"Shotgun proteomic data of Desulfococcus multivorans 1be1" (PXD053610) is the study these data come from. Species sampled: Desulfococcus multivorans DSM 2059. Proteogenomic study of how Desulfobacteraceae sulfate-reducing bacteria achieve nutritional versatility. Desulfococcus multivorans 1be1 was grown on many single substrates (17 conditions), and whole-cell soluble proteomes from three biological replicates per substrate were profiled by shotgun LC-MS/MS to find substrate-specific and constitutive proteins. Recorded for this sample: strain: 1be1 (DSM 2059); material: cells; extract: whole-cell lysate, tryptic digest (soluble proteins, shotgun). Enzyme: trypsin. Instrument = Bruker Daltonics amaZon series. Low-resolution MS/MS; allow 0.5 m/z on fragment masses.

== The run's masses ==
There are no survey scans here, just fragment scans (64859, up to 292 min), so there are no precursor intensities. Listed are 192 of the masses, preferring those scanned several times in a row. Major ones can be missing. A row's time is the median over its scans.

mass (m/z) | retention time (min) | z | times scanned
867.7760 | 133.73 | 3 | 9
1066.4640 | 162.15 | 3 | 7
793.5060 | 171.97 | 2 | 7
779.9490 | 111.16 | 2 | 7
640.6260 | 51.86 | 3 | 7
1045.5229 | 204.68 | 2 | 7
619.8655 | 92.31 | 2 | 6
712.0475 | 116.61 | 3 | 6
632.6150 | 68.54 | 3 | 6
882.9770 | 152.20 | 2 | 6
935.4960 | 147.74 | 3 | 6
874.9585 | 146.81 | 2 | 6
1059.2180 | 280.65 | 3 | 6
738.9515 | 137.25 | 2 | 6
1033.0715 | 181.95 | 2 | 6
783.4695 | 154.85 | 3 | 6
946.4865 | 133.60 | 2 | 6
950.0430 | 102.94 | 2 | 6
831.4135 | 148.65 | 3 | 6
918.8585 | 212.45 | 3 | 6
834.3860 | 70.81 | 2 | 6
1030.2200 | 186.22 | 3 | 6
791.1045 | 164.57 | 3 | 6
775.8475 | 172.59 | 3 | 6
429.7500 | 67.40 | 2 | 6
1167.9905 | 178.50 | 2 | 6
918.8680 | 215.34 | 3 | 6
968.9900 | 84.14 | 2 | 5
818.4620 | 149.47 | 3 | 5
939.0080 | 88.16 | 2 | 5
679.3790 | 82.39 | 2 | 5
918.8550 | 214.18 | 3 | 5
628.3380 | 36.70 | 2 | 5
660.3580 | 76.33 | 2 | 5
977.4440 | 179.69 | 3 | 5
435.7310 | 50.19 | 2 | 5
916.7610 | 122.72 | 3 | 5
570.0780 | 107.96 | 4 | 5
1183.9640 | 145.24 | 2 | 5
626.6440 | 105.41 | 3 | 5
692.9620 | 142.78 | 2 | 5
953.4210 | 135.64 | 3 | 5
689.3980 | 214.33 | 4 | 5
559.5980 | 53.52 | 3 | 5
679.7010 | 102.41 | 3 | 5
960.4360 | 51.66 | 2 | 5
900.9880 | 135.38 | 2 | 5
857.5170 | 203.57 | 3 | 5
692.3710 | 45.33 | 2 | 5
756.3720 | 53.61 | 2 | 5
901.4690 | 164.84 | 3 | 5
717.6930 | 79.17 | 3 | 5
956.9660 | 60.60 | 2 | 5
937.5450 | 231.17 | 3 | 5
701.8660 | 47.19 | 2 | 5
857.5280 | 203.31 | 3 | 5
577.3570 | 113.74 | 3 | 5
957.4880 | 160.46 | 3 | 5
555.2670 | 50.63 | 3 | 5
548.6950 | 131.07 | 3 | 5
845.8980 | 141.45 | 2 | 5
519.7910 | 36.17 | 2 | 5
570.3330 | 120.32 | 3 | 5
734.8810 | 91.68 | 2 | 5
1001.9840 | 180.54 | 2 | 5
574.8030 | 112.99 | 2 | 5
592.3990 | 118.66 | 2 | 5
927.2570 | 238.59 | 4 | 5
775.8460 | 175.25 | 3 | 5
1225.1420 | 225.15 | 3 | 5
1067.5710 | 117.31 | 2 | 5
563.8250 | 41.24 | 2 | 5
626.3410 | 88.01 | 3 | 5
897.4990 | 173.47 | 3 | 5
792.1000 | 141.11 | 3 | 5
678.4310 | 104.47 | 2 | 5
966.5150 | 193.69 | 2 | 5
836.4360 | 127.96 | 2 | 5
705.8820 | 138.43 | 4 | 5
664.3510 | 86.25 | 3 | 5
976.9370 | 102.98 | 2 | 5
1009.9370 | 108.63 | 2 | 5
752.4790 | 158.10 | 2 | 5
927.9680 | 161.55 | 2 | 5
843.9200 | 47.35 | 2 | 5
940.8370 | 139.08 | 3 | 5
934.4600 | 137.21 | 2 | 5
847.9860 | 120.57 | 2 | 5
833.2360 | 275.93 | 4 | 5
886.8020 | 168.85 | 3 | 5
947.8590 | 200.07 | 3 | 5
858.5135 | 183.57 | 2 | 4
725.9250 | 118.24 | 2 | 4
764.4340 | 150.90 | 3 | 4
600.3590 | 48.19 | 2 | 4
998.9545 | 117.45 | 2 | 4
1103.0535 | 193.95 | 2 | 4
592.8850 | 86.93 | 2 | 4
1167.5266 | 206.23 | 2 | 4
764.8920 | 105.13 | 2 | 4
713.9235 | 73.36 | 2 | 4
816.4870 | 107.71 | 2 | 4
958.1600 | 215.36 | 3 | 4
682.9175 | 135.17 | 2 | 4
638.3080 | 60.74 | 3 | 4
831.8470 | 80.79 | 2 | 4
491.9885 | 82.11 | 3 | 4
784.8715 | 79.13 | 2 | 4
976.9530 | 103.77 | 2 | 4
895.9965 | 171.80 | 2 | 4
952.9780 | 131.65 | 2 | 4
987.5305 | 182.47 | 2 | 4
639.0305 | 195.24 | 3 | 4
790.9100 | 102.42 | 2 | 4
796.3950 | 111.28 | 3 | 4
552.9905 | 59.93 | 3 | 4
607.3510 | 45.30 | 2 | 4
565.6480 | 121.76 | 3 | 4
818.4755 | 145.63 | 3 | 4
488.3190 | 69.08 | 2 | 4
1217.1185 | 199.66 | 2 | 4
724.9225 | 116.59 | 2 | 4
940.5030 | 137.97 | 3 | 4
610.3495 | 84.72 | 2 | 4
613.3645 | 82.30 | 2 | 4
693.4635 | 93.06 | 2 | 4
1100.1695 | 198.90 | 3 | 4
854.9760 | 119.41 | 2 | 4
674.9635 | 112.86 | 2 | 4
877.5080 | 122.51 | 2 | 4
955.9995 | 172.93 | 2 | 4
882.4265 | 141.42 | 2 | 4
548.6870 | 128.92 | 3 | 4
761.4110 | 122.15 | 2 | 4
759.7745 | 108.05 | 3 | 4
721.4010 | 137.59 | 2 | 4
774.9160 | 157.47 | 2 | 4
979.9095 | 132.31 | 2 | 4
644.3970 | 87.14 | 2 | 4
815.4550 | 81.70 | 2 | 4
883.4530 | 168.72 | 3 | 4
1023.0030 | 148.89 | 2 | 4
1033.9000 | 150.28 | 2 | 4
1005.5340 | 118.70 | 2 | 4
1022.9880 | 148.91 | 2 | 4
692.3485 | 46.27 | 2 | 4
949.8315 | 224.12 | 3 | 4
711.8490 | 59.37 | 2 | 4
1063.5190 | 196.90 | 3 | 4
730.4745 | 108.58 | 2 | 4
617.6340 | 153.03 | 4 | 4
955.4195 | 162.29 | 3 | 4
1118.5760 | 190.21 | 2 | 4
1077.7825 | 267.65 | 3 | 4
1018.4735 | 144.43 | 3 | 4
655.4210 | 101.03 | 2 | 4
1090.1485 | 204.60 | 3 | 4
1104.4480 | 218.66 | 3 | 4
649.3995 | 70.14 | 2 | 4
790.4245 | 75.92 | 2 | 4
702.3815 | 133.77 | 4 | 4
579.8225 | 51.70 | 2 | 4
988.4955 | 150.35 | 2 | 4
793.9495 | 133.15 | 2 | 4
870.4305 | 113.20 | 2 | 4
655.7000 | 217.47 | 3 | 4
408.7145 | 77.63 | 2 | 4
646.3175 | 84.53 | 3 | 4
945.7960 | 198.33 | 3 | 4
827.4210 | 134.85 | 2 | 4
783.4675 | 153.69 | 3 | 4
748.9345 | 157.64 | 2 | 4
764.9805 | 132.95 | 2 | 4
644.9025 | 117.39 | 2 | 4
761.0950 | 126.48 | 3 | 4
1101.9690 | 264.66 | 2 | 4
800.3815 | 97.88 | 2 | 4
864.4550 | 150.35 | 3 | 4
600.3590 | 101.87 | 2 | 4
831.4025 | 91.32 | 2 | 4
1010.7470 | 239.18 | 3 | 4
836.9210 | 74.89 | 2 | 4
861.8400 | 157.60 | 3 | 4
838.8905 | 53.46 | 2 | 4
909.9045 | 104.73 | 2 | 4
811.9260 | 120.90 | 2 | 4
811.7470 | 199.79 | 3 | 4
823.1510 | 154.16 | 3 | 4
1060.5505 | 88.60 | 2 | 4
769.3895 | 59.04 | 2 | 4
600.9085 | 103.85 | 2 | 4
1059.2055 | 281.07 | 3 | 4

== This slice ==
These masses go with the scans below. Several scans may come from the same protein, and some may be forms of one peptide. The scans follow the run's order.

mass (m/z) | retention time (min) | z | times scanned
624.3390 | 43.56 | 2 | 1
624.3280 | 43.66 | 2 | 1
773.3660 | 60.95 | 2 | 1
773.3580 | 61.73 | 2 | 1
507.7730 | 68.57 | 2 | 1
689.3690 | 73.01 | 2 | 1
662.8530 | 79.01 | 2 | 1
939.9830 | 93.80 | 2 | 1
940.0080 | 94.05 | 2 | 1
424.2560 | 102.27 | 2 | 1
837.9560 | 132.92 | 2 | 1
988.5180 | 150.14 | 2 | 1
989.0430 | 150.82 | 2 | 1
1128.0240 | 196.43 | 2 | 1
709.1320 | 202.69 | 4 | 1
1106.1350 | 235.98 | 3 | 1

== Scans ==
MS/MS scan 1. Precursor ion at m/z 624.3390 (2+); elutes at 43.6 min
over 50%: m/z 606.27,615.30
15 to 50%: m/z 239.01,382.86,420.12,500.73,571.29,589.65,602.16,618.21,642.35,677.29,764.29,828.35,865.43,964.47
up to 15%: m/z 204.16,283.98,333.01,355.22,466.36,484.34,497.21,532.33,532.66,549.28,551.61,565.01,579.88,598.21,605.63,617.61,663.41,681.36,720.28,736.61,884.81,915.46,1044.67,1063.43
Interpretation: ALVVTSAGESEGK, 0.99
Source protein: AAA domain containing protein (dsmv_0785, S7THH5)
Annotated peaks: 606.27 [y6], 615.30 [p-H2O^2+], 764.29 [y8], 677.29 [y7], 642.35 [b7], 865.43 [y9], 420.12 [y4], 964.47 [y10], 571.29 [b6], 382.86 [y8^2+], 828.35 [b9], 484.34 [b5], 1063.43 [y11], 532.33 [y11^2+], 355.22 [a4], 579.88 [y12-H2O^2+], 204.16 [y2], 915.46 [b10], 466.36 [b5-H2O], 333.01 [y3], 681.36 [b8-H2O], 549.28 [y5]

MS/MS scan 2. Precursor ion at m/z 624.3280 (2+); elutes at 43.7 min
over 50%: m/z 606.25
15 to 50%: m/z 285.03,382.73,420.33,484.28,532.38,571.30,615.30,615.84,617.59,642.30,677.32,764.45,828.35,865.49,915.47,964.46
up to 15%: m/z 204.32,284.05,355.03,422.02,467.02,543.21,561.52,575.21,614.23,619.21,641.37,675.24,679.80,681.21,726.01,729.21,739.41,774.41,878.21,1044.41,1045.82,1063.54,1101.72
Same precursor as scan 1 and at about the same time. The peaks in common include that scan's y6, y7, y8, y8^2+, y9, y10, y11 and y11^2+.
Interpretation: ALVVTSAGESEGK, 0.99
Source protein: AAA domain containing protein (dsmv_0785, S7THH5)
Annotated peaks: 606.25 [y6], 615.30 [p-H2O^2+], 642.30 [b7], 532.38 [y11^2+], 865.49 [y9], 382.73 [y8^2+], 484.28 [b5], 571.30 [b6], 677.32 [y7], 764.45 [y8], 420.33 [y4], 964.46 [y10], 828.35 [b9], 915.47 [b10], 204.32 [y2], 1101.72 [b12], 1044.41 [b11], 681.21 [b8-H2O], 1063.54 [y11], 284.05 [b3], 543.21 [a6]

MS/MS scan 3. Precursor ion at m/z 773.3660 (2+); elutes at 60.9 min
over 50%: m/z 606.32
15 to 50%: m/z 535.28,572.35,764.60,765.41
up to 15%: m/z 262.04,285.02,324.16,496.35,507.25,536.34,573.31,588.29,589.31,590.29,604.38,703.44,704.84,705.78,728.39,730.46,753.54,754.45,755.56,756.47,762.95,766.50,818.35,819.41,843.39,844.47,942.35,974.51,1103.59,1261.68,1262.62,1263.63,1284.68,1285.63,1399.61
Interpretation: HFSAEGVDVVQDDK, 0.99
Source protein: NADH:flavin oxidoreductase/NADH oxidase (dsmv_1144, S7VBX6)
Annotated peaks: 764.60 [p-H2O^2+], 572.35 [b5], 843.39 [b8], 1261.68 [y12], 974.51 [y9], 1262.62 [y12 iso1], 285.02 [b2], 728.39 [b7], 703.44 [y6], 604.38 [y5], 1284.68 [b12], 704.84 [y13^2+], 1103.59 [y10], 573.31 [b5 iso1], 818.35 [y7], 844.47 [b8 iso1], 1285.63 [b12 iso1], 1399.61 [b13], 942.35 [b9]

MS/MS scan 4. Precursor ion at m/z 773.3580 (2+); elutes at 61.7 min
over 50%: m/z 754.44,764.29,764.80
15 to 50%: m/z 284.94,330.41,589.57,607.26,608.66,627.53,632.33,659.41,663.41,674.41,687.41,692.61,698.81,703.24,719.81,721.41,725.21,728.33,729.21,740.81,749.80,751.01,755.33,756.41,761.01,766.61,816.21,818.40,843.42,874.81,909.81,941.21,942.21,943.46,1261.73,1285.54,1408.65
Same precursor as scan 3. The peaks in common include scan 3's b2, b7, b8, b9, y6, y7 and y12.
Interpretation: HFSAEGVDVVQDDK, 0.90
Source protein: NADH:flavin oxidoreductase/NADH oxidase (dsmv_1144, S7VBX6)
Annotated peaks: 764.29 [p-H2O^2+], 284.94 [b2], 1261.73 [y12], 1408.65 [y13], 942.21 [b9], 818.40 [y7], 728.33 [b7], 703.24 [y6], 843.42 [b8]

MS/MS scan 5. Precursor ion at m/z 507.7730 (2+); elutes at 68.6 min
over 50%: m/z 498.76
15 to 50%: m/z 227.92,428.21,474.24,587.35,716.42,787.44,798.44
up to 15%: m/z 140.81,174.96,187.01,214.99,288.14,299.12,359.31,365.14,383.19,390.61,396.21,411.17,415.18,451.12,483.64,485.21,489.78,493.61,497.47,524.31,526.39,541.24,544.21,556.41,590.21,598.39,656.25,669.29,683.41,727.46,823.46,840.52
Interpretation: LNAELDAIR, 0.99
Source protein: Ketol-acid reductoisomerase (dsmv_0969, S7VK40)
Annotated peaks: 498.76 [p-H2O^2+], 787.44 [y7], 474.24 [y4], 587.35 [y5], 227.92 [b2], 428.21 [b4], 716.42 [y6], 411.17 [b4-NH3], 541.24 [b5], 524.31 [b5-NH3], 359.31 [y3], 174.96 [y1], 299.12 [b3], 840.52 [b8], 656.25 [b6], 823.46 [b8-NH3], 288.14 [y2], 727.46 [b7]

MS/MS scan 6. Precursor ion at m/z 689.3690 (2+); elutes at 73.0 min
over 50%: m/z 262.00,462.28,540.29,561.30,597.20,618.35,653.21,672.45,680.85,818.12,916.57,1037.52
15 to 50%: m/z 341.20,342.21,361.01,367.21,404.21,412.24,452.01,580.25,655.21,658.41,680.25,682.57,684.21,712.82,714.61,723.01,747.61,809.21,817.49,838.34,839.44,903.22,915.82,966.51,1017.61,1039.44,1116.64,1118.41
Interpretation: IAGVAQGYGVTVSR, 0.99
Source protein: Phosphohistidine phosphatase, SixA (dsmv_0983, S7U6H7)
Annotated peaks: 597.20 [b7 or y12^2+], 916.57 [b10], 618.35 [y6], 462.28 [y4], 262.00 [y2], 540.29 [b6], 1037.52 [y10], 561.30 [y5], 1116.64 [b12], 680.25 [p-H2O^2+], 966.51 [y9], 341.20 [b4], 838.34 [y8], 1017.61 [b11], 580.25 [b7-NH3], 412.24 [b5], 817.49 [b9]

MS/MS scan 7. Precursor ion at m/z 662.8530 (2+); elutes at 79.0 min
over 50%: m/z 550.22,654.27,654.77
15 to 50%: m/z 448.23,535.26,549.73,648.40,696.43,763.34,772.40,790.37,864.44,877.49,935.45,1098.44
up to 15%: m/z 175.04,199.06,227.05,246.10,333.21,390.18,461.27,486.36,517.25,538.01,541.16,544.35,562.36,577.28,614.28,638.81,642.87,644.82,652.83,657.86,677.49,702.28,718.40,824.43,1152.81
Interpretation: ILYATDLSDSAR, 0.99
Source protein: UspA domain-containing protein (dsmv_1421, S7U224)
Annotated peaks: 654.77 [p-NH3^2+], 654.27 [p-H2O^2+], 550.22 [y10^2+], 763.34 [y7], 1098.44 [y10], 535.26 [y5], 448.23 [y4], 864.44 [y8], 935.45 [y9], 790.37 [b7], 648.40 [y6], 877.49 [b8], 772.40 [b7-H2O], 390.18 [b3], 562.36 [b5], 333.21 [y3], 544.35 [b5-H2O], 461.27 [b4], 246.10 [y2], 517.25 [y5-H2O], 199.06 [a2], 227.05 [b2], 175.04 [y1], 677.49 [b6]

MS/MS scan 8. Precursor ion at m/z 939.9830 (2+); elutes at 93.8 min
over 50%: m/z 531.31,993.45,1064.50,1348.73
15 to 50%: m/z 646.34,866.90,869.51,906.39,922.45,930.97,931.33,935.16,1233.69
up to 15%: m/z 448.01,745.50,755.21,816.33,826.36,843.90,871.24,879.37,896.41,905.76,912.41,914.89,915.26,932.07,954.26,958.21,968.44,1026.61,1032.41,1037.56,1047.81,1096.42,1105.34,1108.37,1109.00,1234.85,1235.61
Interpretation: IHAENVLTGQAVDPGMVK, 0.90
Source protein: NADH:flavin oxidoreductase/NADH oxidase (dsmv_1144, S7VBX6)
Annotated peaks: 531.31 [y5], 1348.73 [b13], 646.34 [y6], 931.33 [p-H2O^2+], 866.90 [b17^2+], 1233.69 [b12], 816.33 [y8], 745.50 [y7], 1234.85 [b12 iso1]

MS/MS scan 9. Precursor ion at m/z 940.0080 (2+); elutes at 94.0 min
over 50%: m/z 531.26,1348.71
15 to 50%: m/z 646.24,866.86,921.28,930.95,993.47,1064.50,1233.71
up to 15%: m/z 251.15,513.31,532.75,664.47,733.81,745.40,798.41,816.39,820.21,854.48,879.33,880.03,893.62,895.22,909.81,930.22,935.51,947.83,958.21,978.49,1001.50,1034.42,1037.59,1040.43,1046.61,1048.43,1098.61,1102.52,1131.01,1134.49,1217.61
The same precursor as scan 8 and at about the same time. The peaks in common include that scan's b12, b13, b17^2+, y5, y7 and y8.
Interpretation: IHAENVLTGQAVDPGMVK, 0.99
Source protein: NADH:flavin oxidoreductase/NADH oxidase (dsmv_1144, S7VBX6)
Annotated peaks: 531.26 [y5], 1348.71 [b13], 930.95 [p-H2O^2+], 1233.71 [b12], 646.24 [y6 or b6-H2O], 866.86 [b17^2+], 935.51 [b9], 532.75 [b10^2+], 1134.49 [b11], 798.41 [y8-H2O], 664.47 [b6], 251.15 [b2], 1102.52 [y11], 745.40 [y7], 816.39 [y8], 1001.50 [y10], 1046.61 [b10-NH3], 513.31 [y5-H2O]

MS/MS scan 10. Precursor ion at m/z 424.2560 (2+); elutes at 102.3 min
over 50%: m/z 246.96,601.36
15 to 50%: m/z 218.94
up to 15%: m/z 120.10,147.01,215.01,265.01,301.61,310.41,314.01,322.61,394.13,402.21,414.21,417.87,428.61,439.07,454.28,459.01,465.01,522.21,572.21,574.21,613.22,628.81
Interpretation: FVFPPIK, 0.40
Source protein: NADH:flavin oxidoreductase/NADH oxidase (dsmv_1144, S7VBX6), if the peptide is right
Annotated peaks: 601.36 [y5], 246.96 [b2], 218.94 [a2], 454.28 [y4], 394.13 [b3], 147.01 [y1]

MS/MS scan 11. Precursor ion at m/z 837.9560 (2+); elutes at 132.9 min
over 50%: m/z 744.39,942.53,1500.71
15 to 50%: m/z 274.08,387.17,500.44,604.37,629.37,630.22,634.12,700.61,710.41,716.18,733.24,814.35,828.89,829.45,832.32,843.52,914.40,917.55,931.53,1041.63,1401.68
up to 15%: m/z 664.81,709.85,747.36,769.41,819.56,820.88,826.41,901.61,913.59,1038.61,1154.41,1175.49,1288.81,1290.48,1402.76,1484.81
Interpretation: FENQDVVVDEILVR, 0.99
Source protein: UspA domain-containing protein (dsmv_1421, S7U224)
Annotated peaks: 942.53 [y8], 1500.71 [b13], 744.39 [y6], 814.35 [b7-H2O], 1041.63 [y9], 733.24 [b6], 843.52 [y7], 914.40 [b8-NH3], 634.12 [b5], 832.32 [b7], 931.53 [b8], 716.18 [b6-NH3], 387.17 [y3], 629.37 [y5], 500.44 [y4], 274.08 [y2], 828.89 [p-H2O^2+], 1401.68 [b12], 1175.49 [b10], 826.41 [y7-NH3], 1402.76 [b12 iso1]

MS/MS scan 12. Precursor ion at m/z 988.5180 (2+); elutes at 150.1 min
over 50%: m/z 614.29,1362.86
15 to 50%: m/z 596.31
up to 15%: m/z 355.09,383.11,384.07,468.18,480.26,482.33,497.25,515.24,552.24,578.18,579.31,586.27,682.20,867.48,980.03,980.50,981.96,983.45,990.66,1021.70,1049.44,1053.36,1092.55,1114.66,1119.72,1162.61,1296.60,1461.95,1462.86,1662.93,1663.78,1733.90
Interpretation: DQTGIVPPENVDVILAAPK, 0.60
Source protein: Ketol-acid reductoisomerase (dsmv_0969, S7VK40), if the peptide is right
Annotated peaks: 1362.86 [y13], 614.29 [b6], 596.31 [b6-H2O], 497.25 [b5-H2O], 515.24 [b5], 980.50 [p-NH3^2+], 682.20 [y13^2+], 1461.95 [y14]

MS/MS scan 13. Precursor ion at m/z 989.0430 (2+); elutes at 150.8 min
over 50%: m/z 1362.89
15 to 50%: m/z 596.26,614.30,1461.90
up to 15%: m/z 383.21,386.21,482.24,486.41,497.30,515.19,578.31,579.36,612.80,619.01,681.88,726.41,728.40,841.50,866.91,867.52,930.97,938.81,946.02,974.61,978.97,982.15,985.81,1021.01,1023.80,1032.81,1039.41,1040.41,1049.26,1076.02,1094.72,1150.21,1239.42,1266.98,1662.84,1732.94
Interpretation: DQTGIVPPENVDVILAAPK as its M+1 isotope, 0.99
Source protein: Ketol-acid reductoisomerase (dsmv_0969, S7VK40)
Annotated peaks: 1362.89 [y13], 614.30 [b6], 596.26 [b6-H2O], 1461.90 [y14], 515.19 [b5], 681.88 [y13^2+], 497.30 [b5-H2O], 930.97 [y18^2+], 386.21 [y4]

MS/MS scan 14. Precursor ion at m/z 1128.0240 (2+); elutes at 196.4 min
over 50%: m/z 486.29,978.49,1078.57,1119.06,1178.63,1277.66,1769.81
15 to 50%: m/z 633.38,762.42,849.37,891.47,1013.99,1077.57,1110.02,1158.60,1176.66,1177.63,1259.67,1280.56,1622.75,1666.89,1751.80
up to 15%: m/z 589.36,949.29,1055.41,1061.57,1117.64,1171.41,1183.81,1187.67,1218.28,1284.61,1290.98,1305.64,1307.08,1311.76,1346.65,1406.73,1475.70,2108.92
Interpretation: IDFGGVMEEVVTSEEFPLEK, 0.99
Source protein: Ketol-acid reductoisomerase (dsmv_0969, S7VK40)
Annotated peaks: 1769.81 [b16], 486.29 [y4], 1178.63 [y10], 1119.06 [p-H2O^2+], 978.49 [y8 or b9], 1277.66 [y11], 633.38 [y5], 1259.67 [b12-H2O or y11-H2O], 1622.75 [b15], 1176.66 [b11], 1013.99 [y18^2+], 891.47 [y7], 1177.63 [b11 iso1], 1158.60 [b11-H2O], 1751.80 [b16-H2O], 762.42 [y6], 1666.89 [y14], 1077.57 [b10], 849.37 [b8], 1346.65 [b13-H2O], 2108.92 [b19], 1061.57 [y9-H2O], 1475.70 [b14-H2O], 589.36 [b6], 1406.73 [y12]

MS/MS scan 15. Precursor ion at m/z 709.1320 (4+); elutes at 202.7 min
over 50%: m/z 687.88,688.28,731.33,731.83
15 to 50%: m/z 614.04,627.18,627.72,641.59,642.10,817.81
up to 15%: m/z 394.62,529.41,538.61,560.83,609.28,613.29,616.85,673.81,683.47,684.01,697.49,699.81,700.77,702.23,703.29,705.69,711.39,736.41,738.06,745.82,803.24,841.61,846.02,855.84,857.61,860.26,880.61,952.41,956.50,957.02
Interpretation: ALRESGQVDLIALGRPLIADPQMIEK, 0.45
Source protein: NADH:flavin oxidoreductase/NADH oxidase (dsmv_1144, S7VBX6), if the peptide is right
Annotated peaks: 952.41 [b18^2+], 684.01 [b13^2+], 956.50 [b9], 860.26 [y7]

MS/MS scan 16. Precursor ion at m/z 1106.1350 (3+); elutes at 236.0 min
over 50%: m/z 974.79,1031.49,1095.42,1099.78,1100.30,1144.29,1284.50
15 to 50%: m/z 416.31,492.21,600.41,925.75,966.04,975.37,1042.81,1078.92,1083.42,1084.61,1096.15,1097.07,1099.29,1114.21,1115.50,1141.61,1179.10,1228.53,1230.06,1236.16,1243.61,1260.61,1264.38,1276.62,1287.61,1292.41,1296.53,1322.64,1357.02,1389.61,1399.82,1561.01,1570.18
Interpretation: unknown

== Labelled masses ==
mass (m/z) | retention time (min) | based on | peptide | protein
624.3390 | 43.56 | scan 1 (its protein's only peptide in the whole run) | ALVVTSAGESEGK | AAA domain containing protein (S7THH5) (rests on one peptide)
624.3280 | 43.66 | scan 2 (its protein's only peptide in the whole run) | ALVVTSAGESEGK | AAA domain containing protein (S7THH5) (rests on one peptide)
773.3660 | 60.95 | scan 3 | HFSAEGVDVVQDDK | NADH:flavin oxidoreductase/NADH oxidase (S7VBX6)
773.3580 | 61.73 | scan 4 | HFSAEGVDVVQDDK | NADH:flavin oxidoreductase/NADH oxidase (S7VBX6)
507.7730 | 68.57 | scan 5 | LNAELDAIR | Ketol-acid reductoisomerase (S7VK40)
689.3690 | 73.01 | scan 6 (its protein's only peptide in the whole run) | IAGVAQGYGVTVSR | Phosphohistidine phosphatase, SixA (S7U6H7) (rests on one peptide)
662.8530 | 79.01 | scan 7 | ILYATDLSDSAR | UspA domain-containing protein (S7U224)
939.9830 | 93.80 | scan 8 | IHAENVLTGQAVDPGMVK | NADH:flavin oxidoreductase/NADH oxidase (S7VBX6)
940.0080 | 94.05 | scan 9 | IHAENVLTGQAVDPGMVK | NADH:flavin oxidoreductase/NADH oxidase (S7VBX6)
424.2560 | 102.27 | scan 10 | FVFPPIK (only a guess) | NADH:flavin oxidoreductase/NADH oxidase (S7VBX6), if the peptide is right
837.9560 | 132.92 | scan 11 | FENQDVVVDEILVR | UspA domain-containing protein (S7U224)
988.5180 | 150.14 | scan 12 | DQTGIVPPENVDVILAAPK (uncertain) | Ketol-acid reductoisomerase (S7VK40), if the peptide is right
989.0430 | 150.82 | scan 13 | DQTGIVPPENVDVILAAPK as its M+1 isotope | Ketol-acid reductoisomerase (S7VK40)
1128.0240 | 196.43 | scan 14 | IDFGGVMEEVVTSEEFPLEK | Ketol-acid reductoisomerase (S7VK40)
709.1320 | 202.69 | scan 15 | ALRESGQVDLIALGRPLIADPQMIEK (only a guess) | NADH:flavin oxidoreductase/NADH oxidase (S7VBX6), if the peptide is right
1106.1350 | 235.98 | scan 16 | no label | -

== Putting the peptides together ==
- Scans 3, 4, 8 and 9: 2 peptides of NADH:flavin oxidoreductase/NADH oxidase (dsmv_1144, S7VBX6). These scans cover residues 437-454 and 564-577 of its 636 residues. Scans 10 and 15 may belong here too.
- Scans 5, 13 and 14: 3 peptides of Ketol-acid reductoisomerase (dsmv_0969, S7VK40). These scans cover residues 4-23, 132-150 and 321-329 of its 350 residues. Scan 12 may belong here too.
- Scans 7 and 11: 2 peptides of UspA domain-containing protein (dsmv_1421, S7U224). These scans cover residues 11-22 and 99-112 of its 170 residues.